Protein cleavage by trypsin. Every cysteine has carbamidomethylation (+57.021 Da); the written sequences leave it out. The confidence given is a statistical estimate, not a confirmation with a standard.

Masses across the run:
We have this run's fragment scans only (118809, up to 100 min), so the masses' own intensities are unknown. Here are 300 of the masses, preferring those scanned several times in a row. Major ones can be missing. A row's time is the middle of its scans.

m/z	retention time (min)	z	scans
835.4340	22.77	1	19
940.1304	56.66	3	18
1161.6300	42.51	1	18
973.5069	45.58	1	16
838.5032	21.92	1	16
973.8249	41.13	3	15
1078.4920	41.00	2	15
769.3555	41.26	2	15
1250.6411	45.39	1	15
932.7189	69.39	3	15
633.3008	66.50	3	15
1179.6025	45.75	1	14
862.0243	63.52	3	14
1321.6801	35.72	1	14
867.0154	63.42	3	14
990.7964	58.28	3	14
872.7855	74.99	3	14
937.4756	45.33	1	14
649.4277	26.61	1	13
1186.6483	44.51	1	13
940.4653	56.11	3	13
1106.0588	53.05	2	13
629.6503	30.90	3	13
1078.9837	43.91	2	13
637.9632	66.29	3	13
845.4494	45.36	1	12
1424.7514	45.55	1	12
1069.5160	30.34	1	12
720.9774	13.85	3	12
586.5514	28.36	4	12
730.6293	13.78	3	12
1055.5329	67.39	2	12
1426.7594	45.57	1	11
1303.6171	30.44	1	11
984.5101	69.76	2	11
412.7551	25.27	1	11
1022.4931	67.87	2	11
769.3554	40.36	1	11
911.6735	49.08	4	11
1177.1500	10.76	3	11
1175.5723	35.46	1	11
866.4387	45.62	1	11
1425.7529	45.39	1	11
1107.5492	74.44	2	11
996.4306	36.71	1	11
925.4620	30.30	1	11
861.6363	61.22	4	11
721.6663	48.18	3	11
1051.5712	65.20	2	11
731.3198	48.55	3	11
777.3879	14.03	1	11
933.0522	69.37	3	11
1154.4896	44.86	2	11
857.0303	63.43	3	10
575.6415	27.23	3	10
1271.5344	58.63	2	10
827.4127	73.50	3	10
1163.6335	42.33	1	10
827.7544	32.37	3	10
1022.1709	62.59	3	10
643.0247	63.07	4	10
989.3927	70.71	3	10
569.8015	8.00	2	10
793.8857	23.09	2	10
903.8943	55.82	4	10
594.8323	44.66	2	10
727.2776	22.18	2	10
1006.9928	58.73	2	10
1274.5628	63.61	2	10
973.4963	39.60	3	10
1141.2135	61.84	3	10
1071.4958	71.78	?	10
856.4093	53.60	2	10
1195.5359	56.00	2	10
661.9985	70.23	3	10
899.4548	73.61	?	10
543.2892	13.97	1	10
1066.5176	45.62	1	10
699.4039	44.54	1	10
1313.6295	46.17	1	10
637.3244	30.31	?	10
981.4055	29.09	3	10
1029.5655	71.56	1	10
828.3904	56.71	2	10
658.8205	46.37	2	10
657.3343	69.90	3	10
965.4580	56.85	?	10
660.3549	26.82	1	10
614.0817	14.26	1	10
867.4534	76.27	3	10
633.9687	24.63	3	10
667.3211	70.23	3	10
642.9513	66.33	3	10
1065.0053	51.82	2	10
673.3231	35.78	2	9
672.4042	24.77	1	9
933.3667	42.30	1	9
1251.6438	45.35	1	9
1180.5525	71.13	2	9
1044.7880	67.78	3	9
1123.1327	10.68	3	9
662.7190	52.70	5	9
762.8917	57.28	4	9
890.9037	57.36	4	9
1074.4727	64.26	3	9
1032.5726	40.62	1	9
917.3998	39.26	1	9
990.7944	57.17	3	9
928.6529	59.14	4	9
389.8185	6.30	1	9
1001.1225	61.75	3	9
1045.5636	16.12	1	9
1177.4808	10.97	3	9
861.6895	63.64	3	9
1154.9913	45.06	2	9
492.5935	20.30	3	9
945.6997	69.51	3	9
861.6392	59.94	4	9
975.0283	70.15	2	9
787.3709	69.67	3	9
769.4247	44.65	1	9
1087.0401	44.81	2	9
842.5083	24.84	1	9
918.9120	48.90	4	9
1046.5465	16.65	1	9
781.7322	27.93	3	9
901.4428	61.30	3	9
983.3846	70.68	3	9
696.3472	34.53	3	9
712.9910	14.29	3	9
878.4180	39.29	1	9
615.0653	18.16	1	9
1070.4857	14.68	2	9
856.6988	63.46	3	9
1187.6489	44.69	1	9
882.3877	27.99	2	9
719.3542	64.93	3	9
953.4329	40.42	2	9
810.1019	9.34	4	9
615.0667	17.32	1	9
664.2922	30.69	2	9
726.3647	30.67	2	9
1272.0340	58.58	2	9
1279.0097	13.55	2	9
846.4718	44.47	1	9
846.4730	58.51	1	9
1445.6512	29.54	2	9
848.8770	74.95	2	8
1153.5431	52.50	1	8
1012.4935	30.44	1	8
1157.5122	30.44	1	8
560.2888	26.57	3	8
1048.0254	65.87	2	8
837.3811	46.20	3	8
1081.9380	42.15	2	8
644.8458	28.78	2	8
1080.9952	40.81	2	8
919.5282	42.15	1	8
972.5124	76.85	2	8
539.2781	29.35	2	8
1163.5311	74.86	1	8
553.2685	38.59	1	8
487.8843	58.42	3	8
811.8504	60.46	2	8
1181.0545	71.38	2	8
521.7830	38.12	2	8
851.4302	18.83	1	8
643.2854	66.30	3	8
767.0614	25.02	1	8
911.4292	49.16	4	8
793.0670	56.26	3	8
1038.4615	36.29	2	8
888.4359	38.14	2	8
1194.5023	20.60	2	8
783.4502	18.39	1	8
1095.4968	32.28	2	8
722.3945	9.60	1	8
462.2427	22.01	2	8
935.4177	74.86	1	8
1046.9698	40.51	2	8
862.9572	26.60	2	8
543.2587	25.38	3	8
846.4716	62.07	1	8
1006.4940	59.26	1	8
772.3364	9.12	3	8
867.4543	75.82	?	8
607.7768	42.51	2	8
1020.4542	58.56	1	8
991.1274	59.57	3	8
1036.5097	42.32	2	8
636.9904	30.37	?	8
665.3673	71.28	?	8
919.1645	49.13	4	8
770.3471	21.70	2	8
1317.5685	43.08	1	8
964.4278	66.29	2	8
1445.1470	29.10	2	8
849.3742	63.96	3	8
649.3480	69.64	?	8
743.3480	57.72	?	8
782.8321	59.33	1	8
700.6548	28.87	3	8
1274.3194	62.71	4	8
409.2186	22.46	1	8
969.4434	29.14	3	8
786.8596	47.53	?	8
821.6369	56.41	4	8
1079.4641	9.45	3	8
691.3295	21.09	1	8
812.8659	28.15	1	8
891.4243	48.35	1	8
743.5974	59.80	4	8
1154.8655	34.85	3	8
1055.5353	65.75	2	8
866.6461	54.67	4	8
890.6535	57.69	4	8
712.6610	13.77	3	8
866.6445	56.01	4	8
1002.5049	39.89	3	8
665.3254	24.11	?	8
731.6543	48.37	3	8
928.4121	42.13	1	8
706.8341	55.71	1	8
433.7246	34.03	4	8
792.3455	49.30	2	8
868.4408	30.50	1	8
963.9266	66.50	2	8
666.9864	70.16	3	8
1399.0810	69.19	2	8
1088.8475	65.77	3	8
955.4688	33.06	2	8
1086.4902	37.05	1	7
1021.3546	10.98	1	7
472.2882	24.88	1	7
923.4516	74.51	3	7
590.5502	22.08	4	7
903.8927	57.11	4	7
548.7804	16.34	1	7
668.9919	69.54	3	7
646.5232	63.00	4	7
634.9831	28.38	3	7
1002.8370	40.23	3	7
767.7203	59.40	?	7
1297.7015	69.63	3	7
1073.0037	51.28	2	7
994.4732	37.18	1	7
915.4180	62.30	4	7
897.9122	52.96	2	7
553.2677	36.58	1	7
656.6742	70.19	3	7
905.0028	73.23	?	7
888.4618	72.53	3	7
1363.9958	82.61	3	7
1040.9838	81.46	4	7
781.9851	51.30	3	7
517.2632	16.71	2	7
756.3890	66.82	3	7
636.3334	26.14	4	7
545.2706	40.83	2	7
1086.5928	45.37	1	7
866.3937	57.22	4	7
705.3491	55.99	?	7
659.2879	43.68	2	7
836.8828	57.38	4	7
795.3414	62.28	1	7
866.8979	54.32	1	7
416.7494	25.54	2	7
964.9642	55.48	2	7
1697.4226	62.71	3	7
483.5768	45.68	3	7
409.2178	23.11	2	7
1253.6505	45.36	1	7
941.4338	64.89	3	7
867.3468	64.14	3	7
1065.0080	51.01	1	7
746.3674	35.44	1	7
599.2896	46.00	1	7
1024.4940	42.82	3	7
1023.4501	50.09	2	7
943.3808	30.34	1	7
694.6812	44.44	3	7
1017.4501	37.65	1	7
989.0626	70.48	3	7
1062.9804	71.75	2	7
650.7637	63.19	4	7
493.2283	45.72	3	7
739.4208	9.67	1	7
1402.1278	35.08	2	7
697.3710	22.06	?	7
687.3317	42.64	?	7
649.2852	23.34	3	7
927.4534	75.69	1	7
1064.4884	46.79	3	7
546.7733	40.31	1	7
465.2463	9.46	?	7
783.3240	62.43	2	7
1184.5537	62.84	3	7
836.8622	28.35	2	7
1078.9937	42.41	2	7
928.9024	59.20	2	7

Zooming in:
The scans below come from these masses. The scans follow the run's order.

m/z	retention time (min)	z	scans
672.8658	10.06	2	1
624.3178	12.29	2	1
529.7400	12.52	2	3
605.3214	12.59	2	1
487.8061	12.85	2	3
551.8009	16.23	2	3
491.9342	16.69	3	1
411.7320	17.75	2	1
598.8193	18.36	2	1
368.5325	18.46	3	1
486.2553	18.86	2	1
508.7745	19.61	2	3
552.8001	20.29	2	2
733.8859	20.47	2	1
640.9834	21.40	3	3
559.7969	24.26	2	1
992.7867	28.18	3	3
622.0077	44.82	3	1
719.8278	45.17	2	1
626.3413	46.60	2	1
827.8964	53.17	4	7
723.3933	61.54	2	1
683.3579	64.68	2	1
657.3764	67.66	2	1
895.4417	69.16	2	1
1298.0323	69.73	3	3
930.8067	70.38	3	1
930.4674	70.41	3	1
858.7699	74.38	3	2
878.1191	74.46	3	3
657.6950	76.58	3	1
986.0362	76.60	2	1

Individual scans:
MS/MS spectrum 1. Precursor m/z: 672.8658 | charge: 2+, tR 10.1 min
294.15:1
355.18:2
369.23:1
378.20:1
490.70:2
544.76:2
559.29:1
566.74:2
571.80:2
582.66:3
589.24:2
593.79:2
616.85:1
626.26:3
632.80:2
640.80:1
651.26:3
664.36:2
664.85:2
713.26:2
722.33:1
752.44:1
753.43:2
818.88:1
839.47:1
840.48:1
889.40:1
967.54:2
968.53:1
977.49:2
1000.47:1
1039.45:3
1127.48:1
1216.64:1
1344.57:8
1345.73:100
Interpreted peaks: 378.20 = y4 | 559.29 = y11 2+ | 664.36 = prec-NH3 2+ | 752.44 = b7 | 839.47 = b8 | 967.54 = b9
What it could be:
1) ARPSVIQSQSGSK: fairly confident, 90%

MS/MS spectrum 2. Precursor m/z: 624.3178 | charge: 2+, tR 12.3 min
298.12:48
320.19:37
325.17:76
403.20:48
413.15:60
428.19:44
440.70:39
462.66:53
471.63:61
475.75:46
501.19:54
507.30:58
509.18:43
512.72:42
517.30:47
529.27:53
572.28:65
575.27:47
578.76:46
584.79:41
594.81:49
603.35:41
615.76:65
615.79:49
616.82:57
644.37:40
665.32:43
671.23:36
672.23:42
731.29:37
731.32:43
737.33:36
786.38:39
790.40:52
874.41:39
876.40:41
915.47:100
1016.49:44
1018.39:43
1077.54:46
Interpreted peaks: 529.27 = y11-H2O 2+ | 644.37 = y6
What it could be:
1) ATTGSGELTPGTR: tentative, 60%
2) other: tentative, 40%

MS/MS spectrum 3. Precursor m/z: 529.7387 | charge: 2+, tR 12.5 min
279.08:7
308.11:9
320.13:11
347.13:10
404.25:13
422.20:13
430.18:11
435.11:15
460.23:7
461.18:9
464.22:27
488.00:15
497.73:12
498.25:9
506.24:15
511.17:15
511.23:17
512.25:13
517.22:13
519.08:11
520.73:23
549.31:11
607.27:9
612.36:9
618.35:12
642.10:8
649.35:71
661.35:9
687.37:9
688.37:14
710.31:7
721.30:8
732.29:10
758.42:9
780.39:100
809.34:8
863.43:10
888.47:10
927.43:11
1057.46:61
Interpreted peaks: 279.08 = b2 | 404.25 = y4 | 464.22 = y9 2+ | 497.73 = prec-CH4SO 2+ | 511.17 = b4 | 520.73 = prec-H2O 2+ | 649.35 = y7 | 780.39 = y8 | 863.43 = y9-CH4SO | 927.43 = y9
What it could be:
1) MM(ox)MTSGSAVK: fairly confident, 95%

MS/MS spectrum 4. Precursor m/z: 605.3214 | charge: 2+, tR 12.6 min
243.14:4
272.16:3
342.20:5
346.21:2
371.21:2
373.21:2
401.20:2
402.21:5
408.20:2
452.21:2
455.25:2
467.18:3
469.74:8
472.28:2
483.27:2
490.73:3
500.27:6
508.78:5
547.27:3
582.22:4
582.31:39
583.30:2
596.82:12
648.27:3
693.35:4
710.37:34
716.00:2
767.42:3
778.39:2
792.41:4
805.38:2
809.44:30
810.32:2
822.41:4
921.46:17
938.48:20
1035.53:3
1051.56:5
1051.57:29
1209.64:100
Interpreted peaks: 272.16 = b3 | 342.20 = LEV internal | 373.21 = a4 | 401.20 = b4 | 408.20 = GHNV internal | 469.74 = y8 2+ | 500.27 = b5 | 582.31 = y5 | 596.82 = prec-NH3 2+ | 693.35 = y6-NH3 | 710.37 = y6 | 792.41 = y7-NH3 | 805.38 = b8-NH3 | 809.44 = y7 | 822.41 = b8 | 921.46 = y8-NH3 | 938.48 = y8 | 1035.53 = b10 | 1051.57 = y9 | 1209.64 = prec
What it could be:
1) SALEVQGHNVR: confident, 99%

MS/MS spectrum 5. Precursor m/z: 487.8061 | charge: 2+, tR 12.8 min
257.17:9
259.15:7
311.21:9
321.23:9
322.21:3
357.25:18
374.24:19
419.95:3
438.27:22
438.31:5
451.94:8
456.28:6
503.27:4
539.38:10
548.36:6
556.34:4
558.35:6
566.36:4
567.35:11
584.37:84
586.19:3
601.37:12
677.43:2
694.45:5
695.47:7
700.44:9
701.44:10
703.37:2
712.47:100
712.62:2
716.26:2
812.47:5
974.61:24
Interpreted peaks: 374.24 = y3 | 438.31 = VKPL internal | 567.35 = y5-NH3 | 584.37 = y5 | 601.37 = b5 | 700.44 = b6 | 712.47 = y6 | 974.61 = prec
What it could be:
1) YVKPLVQK: confident, 98%

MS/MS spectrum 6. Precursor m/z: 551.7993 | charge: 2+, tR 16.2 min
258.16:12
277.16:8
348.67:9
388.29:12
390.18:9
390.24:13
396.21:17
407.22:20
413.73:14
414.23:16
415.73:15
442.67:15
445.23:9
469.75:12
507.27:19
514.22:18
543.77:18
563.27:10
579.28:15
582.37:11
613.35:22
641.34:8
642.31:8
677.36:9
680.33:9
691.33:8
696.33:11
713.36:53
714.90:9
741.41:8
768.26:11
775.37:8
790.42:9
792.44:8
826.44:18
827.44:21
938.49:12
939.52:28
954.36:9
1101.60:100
Interpreted peaks: 277.16 = b2 | 348.67 = y6-NH3 2+ | 390.24 = b3 | 413.73 = y7 2+ | 414.23 = b7 2+ | 445.23 = y4-NH3 | 613.35 = a5 | 641.34 = b5 | 696.33 = y6-NH3 | 713.36 = y6 | 826.44 = y7 | 827.44 = b7 | 938.49 = b8-H2O | 939.52 = y8
What it could be:
1) YLINHVSEK: confident, 98%

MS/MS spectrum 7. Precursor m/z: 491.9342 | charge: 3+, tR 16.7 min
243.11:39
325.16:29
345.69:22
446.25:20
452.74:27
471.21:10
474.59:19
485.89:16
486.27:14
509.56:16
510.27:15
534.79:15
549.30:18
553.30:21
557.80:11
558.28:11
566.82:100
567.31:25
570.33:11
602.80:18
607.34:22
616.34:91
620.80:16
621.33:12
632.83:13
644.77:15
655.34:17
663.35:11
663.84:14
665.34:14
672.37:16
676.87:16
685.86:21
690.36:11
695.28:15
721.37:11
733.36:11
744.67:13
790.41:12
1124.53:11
Interpreted peaks: 243.11 = b2 | 325.16 = b3-NH3 | 345.69 = y6 2+ | 486.27 = prec-NH3 3+ | 510.27 = y9 2+ | 553.30 = y5 | 557.80 = y10-H2O 2+ | 566.82 = y10 2+ | 607.34 = y11-H2O 2+ | 616.34 = y11 2+ | 655.34 = b12-H2O 2+ | 672.37 = y6-H2O | 690.36 = y6
What it could be:
1) NQVLESLHHTPAK: fairly confident, 90%

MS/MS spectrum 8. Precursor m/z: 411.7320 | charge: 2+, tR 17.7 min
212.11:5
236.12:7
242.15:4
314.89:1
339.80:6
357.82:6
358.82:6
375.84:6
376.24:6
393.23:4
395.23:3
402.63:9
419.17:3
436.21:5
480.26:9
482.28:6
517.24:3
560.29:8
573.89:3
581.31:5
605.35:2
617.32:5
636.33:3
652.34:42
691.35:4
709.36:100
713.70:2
Interpreted peaks: 242.15 = b3 | 393.23 = y3 | 480.26 = y4 | 581.31 = y5 | 652.34 = y6 | 691.35 = y7-H2O | 709.36 = y7
What it could be:
1) IGATSFAR: fairly confident, 90%

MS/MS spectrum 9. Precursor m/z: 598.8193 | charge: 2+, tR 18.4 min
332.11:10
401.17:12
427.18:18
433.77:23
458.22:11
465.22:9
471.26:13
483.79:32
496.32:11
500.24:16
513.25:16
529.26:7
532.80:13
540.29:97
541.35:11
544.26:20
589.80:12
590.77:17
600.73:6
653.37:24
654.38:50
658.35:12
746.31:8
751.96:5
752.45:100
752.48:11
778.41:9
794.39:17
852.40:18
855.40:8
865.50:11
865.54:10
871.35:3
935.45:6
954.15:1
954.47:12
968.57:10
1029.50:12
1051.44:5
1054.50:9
Interpreted peaks: 332.11 = b3 | 427.18 = b4-H2O | 483.79 = y10 2+ | 540.29 = y6 | 544.26 = b5 | 589.80 = prec-H2O 2+ | 653.37 = y7 | 752.45 = y8 | 794.39 = b7 | 865.54 = y9
What it could be:
1) DDTIVLHGAGAK: confident, 99%

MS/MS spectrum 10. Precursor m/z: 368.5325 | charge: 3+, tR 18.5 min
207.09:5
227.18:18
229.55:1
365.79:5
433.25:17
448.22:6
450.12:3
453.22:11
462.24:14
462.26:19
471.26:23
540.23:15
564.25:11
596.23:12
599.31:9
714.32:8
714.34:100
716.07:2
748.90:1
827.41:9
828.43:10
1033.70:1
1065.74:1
Interpreted peaks: 462.24 = y8-NH3 2+ | 462.26 = y4 | 599.31 = y5 | 714.34 = y6 | 828.43 = b7
What it could be:
1) YLIN(deam)HVSEK: fairly confident, 95%

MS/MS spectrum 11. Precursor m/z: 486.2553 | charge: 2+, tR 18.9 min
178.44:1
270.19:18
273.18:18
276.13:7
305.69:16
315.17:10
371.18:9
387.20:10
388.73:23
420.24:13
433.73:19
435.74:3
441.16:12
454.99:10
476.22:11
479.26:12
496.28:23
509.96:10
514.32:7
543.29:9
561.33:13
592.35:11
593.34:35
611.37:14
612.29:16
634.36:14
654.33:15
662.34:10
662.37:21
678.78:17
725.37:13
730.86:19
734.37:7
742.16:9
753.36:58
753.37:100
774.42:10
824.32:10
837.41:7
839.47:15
Interpreted peaks: 270.19 = b2 | 433.73 = b7 2+ | 476.22 = y4 | 479.26 = b4-NH3 | 496.28 = b4 | 593.34 = b5 | 725.37 = a6 | 753.37 = b6
What it could be:
1) LRPEPCIS: fairly confident, 95%

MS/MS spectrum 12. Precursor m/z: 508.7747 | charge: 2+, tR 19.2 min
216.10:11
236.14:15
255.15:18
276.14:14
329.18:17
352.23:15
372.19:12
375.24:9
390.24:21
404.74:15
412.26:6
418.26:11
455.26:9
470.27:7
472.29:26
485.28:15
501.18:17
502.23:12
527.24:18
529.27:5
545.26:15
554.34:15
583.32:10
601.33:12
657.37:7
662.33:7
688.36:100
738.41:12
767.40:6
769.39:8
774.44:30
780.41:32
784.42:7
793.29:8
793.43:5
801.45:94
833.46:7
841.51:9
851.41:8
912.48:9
Interpreted peaks: 329.18 = b3 | 375.24 = y3 | 455.26 = y4-NH3 | 472.29 = y4 | 545.26 = b5 | 583.32 = y5-H2O | 688.36 = y6 | 784.42 = y7-NH3 | 801.45 = y7 | 912.48 = y8-NH3
What it could be:
1) SQISEPSLR: fairly confident, 90%

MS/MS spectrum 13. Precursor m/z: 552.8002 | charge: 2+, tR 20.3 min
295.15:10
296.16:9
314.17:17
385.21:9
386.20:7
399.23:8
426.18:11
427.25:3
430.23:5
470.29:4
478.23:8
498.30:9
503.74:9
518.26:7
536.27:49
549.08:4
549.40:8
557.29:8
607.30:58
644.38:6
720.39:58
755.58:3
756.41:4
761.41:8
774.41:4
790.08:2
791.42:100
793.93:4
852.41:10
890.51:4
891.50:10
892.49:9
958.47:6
Interpreted peaks: 295.15 = y7-H2O 2+ | 296.16 = b3-H2O | 314.17 = b3 | 385.21 = b4 | 498.30 = b5 | 518.26 = y6-H2O | 536.27 = y6 | 607.30 = y7 | 720.39 = y8 | 774.41 = y9-NH3 | 791.42 = y9 | 890.51 = y10 | 958.47 = b11
What it could be:
1) DVVAIASTGSGK: confident, 99%

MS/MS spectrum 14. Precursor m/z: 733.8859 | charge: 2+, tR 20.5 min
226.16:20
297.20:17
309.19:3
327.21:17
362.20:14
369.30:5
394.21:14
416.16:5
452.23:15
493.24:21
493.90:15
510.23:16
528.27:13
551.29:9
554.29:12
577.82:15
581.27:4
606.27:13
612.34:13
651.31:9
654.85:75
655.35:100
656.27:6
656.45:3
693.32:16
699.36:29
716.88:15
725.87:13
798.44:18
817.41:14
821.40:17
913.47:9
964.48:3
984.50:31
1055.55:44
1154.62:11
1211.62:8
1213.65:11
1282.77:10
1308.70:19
Interpreted peaks: 362.20 = y3 | 394.21 = b5-H2O | 528.27 = y10 2+ | 554.29 = b7 | 577.82 = y11 2+ | 612.34 = y5 | 651.31 = b8-H2O | 654.85 = y13 2+ | 655.35 = y13 2+ iso1 | 798.44 = y7 | 913.47 = y8 | 984.50 = y9 | 1055.55 = y10 | 1154.62 = y11 | 1211.62 = y12 | 1308.70 = y13
What it could be:
1) GTPGVAADVSHINTK: confident, 99%

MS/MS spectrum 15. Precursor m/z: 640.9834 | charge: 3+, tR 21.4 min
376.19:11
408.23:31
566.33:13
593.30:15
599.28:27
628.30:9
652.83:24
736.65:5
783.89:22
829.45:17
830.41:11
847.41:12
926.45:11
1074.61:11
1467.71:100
Interpreted peaks: 830.41 = b19 2+ | 847.41 = y19 2+ | 926.45 = y12 | 1467.71 = y17
What it could be:
1) RAEPQGREAPGPAGGGGGGSR: fairly confident, 90%

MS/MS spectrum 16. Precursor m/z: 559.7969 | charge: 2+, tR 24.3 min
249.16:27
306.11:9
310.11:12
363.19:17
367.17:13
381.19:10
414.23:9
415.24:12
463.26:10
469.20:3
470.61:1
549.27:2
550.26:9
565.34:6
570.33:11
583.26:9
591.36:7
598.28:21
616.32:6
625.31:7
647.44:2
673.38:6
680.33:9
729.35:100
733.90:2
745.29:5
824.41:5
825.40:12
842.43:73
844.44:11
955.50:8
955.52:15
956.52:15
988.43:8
Against scan 6, the neutral mass is about 16.00 Da heavier. Shifted by that mass: that scan's y6 to 729.35, y7 to 842.43, y8 to 955.52.
Interpreted peaks: 249.16 = a2 | 363.19 = y3 | 367.17 = NH(ox)V internal | 381.19 = INH(ox) internal | 469.20 = H(ox)VSE internal | 598.28 = y5-NH3 | 729.35 = y6 | 824.41 = y7-H2O | 825.40 = y7-NH3 | 842.43 = y7 | 955.52 = y8 | 956.52 = y8 iso1
What it could be:
1) YLINH(ox)VSEK: tentative, 60%
2) other: tentative, 40%

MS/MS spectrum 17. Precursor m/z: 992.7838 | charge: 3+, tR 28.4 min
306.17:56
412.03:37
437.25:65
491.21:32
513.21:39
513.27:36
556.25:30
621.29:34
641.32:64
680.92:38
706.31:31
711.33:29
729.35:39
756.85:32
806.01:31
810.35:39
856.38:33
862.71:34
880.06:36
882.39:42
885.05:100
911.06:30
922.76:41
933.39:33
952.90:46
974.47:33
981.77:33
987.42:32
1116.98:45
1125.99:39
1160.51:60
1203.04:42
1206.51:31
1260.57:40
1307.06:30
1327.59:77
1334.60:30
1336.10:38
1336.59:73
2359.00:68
Interpreted peaks: 306.17 = y3 | 513.27 = b5 | 556.25 = y5 | 641.32 = b6 | 711.33 = b7-NH3 | 882.39 = b9-NH3 | 987.42 = y18-NH3 2+ | 1116.98 = b21 2+ | 1160.51 = b22 2+ | 1327.59 = b25-NH3 2+ | 1336.10 = b25 2+
What it could be:
1) VDNALQSGNSQESVTEQDSKDSTYSLSS: tentative, 60%
2) other: tentative, 40%

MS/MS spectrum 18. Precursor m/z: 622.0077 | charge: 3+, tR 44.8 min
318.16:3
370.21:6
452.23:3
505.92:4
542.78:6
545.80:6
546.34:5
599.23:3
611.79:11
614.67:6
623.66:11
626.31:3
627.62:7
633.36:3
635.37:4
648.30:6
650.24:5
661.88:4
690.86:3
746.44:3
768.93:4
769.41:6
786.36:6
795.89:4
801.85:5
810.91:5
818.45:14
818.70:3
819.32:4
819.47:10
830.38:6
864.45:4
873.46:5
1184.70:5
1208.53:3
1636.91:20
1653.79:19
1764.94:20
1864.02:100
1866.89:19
Interpreted peaks: 546.34 = y5 | 633.36 = y6 | 746.44 = y7 | 768.93 = y14 2+ | 818.45 = y15 2+ | 1184.70 = y11 | 1764.94 = y16 | 1864.02 = prec
What it could be:
1) VEVSQHPDIILSNATIK: fairly confident, 90%

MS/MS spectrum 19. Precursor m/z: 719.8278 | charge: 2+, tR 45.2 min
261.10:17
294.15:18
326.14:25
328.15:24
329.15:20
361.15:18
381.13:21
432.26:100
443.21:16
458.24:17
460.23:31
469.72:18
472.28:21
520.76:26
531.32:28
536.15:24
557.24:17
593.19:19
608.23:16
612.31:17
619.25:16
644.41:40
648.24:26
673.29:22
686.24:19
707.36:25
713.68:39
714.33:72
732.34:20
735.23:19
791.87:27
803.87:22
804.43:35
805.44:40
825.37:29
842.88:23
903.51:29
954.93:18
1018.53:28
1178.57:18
Interpreted peaks: 432.26 = y4 | 460.23 = CLVS internal | 531.32 = y5 | 536.15 = b4 | 644.41 = y6 | 804.43 = y7 | 903.51 = y8 | 1018.53 = y9 | 1178.57 = y10
What it could be:
1) MECDVCLVSIGR: confident, 99%

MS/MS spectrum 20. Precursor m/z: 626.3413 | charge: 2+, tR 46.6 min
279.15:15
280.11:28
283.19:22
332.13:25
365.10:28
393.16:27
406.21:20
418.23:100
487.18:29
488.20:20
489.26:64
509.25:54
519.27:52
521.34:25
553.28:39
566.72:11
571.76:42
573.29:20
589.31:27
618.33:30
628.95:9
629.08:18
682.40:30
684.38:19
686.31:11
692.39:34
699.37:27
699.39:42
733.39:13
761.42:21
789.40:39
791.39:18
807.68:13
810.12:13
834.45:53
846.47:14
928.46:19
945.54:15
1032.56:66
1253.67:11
Interpreted peaks: no assignments
What it could be: no reliable match

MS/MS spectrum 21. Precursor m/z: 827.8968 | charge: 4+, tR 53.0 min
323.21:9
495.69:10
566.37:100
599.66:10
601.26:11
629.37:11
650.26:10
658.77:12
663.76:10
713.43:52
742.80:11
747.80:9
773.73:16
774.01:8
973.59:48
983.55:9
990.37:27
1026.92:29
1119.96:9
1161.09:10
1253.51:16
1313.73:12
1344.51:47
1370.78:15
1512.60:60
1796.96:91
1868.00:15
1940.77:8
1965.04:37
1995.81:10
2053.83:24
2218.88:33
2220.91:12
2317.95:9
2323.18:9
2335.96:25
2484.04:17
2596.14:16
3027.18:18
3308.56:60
Interpreted peaks: no assignments
What it could be: none found

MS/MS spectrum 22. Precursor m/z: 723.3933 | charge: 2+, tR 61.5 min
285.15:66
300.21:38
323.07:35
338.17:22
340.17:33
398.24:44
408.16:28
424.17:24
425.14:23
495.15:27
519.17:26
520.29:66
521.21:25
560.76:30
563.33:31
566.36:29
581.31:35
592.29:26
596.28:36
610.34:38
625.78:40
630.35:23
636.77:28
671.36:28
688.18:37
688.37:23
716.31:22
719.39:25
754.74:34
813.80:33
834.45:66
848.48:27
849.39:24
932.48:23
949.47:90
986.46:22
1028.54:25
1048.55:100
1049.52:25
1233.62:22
Interpreted peaks: 285.15 = b3 | 398.24 = b4 | 581.31 = y10 2+ | 630.35 = y5 | 834.45 = y7 | 949.47 = y8 | 1048.55 = y9
What it could be:
1) NLGIVDGFEVVQR: fairly confident, 90%

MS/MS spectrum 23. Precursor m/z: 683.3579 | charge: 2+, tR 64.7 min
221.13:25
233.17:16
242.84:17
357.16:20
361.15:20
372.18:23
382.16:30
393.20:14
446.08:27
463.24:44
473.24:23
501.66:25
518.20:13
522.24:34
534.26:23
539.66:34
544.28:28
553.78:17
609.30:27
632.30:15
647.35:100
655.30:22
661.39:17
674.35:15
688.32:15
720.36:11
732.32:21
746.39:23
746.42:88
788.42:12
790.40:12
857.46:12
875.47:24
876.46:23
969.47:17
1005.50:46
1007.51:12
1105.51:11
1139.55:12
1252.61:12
Interpreted peaks: 233.17 = a2 | 463.24 = y4 | 473.24 = b4-H2O | 534.26 = y5 | 544.28 = y10-H2O 2+ | 647.35 = y6 | 674.35 = prec-H2O 2+ | 746.42 = y7 | 857.46 = y8-H2O | 875.47 = y8 | 1252.61 = y11
What it could be:
1) LFTEEVLAAMNK: confident, 99%

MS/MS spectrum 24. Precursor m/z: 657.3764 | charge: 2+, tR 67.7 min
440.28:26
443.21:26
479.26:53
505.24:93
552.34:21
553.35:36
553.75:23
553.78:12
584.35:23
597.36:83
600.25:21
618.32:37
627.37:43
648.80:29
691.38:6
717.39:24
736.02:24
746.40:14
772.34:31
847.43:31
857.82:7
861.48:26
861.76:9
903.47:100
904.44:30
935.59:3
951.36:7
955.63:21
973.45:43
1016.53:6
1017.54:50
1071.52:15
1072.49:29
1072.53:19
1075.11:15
Interpreted peaks: 505.24 = y5 | 597.36 = b6 | 618.32 = y6 | 717.39 = y7 | 903.47 = y9 | 1016.53 = y10
What it could be:
1) LALLGEVLGADSR: fairly confident, 90%

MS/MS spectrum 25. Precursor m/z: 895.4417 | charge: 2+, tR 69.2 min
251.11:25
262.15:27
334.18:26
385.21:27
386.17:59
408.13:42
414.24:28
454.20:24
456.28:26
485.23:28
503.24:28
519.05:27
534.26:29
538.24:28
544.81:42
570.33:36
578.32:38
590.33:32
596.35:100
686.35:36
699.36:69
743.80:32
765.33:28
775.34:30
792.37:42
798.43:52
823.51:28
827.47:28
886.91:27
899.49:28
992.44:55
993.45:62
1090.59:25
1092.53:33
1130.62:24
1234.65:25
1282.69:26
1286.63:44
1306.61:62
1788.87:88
Interpreted peaks: 262.15 = y2 | 385.21 = b4 | 699.36 = b7 | 775.34 = y8-NH3 | 792.37 = y8 | 798.43 = b8 | 992.44 = y10 | 993.45 = y10 iso1 | 1306.61 = y13
What it could be:
1) EAALVSQVAEDMAAAASR: fairly confident, 90%

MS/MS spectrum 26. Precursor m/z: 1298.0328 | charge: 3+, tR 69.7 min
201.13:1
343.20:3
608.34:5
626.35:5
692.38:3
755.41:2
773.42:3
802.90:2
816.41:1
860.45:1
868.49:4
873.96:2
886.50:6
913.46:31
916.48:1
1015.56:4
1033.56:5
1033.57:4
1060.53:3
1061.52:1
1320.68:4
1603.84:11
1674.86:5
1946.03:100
Interpreted peaks: no assignments
What it could be: unassigned

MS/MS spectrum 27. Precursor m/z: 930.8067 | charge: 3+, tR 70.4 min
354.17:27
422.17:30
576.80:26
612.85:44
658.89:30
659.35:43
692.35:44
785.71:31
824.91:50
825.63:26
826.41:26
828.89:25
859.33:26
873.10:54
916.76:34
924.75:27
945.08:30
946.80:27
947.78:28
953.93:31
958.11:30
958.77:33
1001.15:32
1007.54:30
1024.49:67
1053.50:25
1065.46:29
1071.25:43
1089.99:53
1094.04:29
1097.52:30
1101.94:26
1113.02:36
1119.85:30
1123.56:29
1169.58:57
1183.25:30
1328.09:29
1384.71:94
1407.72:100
Interpreted peaks: no assignments
What it could be: unknown

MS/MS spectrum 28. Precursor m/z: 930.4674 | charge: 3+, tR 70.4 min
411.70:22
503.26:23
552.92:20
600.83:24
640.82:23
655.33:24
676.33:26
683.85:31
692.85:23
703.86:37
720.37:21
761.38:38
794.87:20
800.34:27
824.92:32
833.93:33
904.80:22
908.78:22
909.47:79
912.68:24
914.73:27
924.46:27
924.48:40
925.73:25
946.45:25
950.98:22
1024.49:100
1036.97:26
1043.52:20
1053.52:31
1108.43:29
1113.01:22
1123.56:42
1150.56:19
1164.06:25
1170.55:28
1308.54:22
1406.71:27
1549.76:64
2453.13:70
Interpreted peaks: 655.33 = y12 2+ | 676.33 = b7 | 703.86 = y13 2+ | 761.38 = y14 2+ | 824.92 = b17-H2O 2+ | 833.93 = b17 2+ | 909.47 = y8 | 924.46 = prec-H2O 3+ | 1024.49 = y9 | 1123.56 = y10 | 1150.56 = b23 2+ | 1406.71 = y13 | 1549.76 = b16-H2O
What it could be:
1) TAFEGGLGHSLVVDPSVVDGFTNETLK: fairly confident, 90%

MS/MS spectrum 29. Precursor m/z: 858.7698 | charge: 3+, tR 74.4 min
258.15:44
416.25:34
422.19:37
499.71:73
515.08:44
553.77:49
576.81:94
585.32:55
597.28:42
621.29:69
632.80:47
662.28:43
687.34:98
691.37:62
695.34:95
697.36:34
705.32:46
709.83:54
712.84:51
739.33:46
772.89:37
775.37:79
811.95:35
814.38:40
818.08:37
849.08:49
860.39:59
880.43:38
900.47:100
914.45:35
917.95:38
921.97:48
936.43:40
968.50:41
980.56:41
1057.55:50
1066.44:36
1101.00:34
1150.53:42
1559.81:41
Interpreted peaks: 422.19 = y3 | 553.77 = y10 2+ | 597.28 = y11 2+ | 695.34 = y13 2+ | 775.37 = b7 | 900.47 = y17 2+ | 936.43 = y8
What it could be:
1) DVVMTQTPLSLPVSLGDQASISCR: fairly confident, 90%

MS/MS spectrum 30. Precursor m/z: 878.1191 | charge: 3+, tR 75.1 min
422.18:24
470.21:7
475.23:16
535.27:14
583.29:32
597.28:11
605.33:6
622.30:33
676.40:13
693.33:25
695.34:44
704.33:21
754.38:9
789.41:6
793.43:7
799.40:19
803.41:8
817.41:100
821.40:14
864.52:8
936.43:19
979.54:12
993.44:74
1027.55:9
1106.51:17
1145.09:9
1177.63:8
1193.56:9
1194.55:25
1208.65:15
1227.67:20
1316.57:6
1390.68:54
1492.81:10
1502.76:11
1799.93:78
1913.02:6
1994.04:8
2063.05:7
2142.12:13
Relative to scan 29, the neutral mass is about 58.05 Da heavier. Recurring here: scan 29's y3, y8, y11 2+ and y13 2+.
Interpreted peaks: 422.18 = y3 | 535.27 = y4 | 597.28 = y11 2+ | 622.30 = y5 | 693.33 = y6 | 695.34 = y13 2+ | 821.40 = y7 | 936.43 = y8 | 993.44 = y9 | 1106.51 = y10 | 1193.56 = y11 | 1502.76 = y14 | 1799.93 = y17
What it could be:
1) (ac)-DVVM(ox)TQTPLSLPVSLGDQASISCR: fairly confident, 90%

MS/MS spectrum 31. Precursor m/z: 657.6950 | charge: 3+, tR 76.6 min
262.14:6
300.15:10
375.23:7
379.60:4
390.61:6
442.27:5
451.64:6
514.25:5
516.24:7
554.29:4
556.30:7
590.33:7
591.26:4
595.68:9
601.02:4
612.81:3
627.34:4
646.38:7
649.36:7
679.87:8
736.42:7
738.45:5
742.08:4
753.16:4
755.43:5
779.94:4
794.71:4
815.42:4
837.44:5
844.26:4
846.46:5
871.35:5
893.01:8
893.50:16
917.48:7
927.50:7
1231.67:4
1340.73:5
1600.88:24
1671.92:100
Interpreted peaks: 262.14 = y2 | 300.15 = b3 | 375.23 = y3 | 442.27 = EALK internal | 595.68 = y17 3+ | 646.38 = y6 | 679.87 = y13 2+ | 736.42 = y14 2+ | 846.46 = y8 | 893.01 = y17 2+ | 893.50 = y17 2+ iso1 | 917.48 = y9 | 1340.73 = y13-H2O | 1600.88 = y15 | 1671.92 = y16
What it could be:
1) DAIAELEALKAEATAVLDK: confident, 99%

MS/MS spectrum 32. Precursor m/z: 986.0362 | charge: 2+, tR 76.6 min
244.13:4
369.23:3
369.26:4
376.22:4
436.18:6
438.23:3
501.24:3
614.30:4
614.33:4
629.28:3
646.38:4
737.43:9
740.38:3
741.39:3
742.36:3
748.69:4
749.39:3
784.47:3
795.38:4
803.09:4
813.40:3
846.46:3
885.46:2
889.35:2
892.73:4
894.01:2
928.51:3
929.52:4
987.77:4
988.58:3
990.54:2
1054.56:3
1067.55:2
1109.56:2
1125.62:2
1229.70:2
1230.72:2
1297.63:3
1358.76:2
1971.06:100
Interpreted peaks: 244.13 = y2-H2O | 646.38 = y6 | 740.38 = b15-H2O 2+ | 742.36 = b7 | 749.39 = b15 2+ | 795.38 = b8-H2O | 813.40 = b8 | 846.46 = y8 | 928.51 = y18 2+ | 1054.56 = b10 | 1125.62 = b11 | 1229.70 = y12 | 1358.76 = y13 | 1971.06 = prec
What it could be:
1) DAIAELEALKAEATAVLDK: fairly confident, 90%

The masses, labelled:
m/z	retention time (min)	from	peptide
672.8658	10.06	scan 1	ARPSVIQSQSGSK
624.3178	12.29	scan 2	ATTGSGELTPGTR (uncertain)
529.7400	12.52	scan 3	MM(ox)MTSGSAVK
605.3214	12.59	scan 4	SALEVQGHNVR
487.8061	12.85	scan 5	YVKPLVQK
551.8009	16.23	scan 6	YLINHVSEK
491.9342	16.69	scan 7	NQVLESLHHTPAK
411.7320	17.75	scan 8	IGATSFAR
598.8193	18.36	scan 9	DDTIVLHGAGAK
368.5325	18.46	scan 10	YLIN(deam)HVSEK
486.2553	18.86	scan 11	LRPEPCIS
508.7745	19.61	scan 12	SQISEPSLR
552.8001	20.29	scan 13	DVVAIASTGSGK
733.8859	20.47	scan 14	GTPGVAADVSHINTK
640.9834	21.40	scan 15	RAEPQGREAPGPAGGGGGGSR
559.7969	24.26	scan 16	YLINH(ox)VSEK (uncertain)
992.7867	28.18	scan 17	VDNALQSGNSQESVTEQDSKDSTYSLSS (uncertain)
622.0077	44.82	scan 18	VEVSQHPDIILSNATIK
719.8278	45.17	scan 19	MECDVCLVSIGR
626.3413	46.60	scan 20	unassigned
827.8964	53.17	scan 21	unassigned
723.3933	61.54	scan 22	NLGIVDGFEVVQR
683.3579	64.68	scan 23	LFTEEVLAAMNK
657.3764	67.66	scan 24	LALLGEVLGADSR
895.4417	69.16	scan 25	EAALVSQVAEDMAAAASR
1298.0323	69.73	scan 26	unassigned
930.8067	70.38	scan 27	unassigned
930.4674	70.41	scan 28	TAFEGGLGHSLVVDPSVVDGFTNETLK
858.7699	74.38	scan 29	DVVMTQTPLSLPVSLGDQASISCR
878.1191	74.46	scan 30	(ac)-DVVM(ox)TQTPLSLPVSLGDQASISCR
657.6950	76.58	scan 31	DAIAELEALKAEATAVLDK
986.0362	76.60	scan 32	DAIAELEALKAEATAVLDK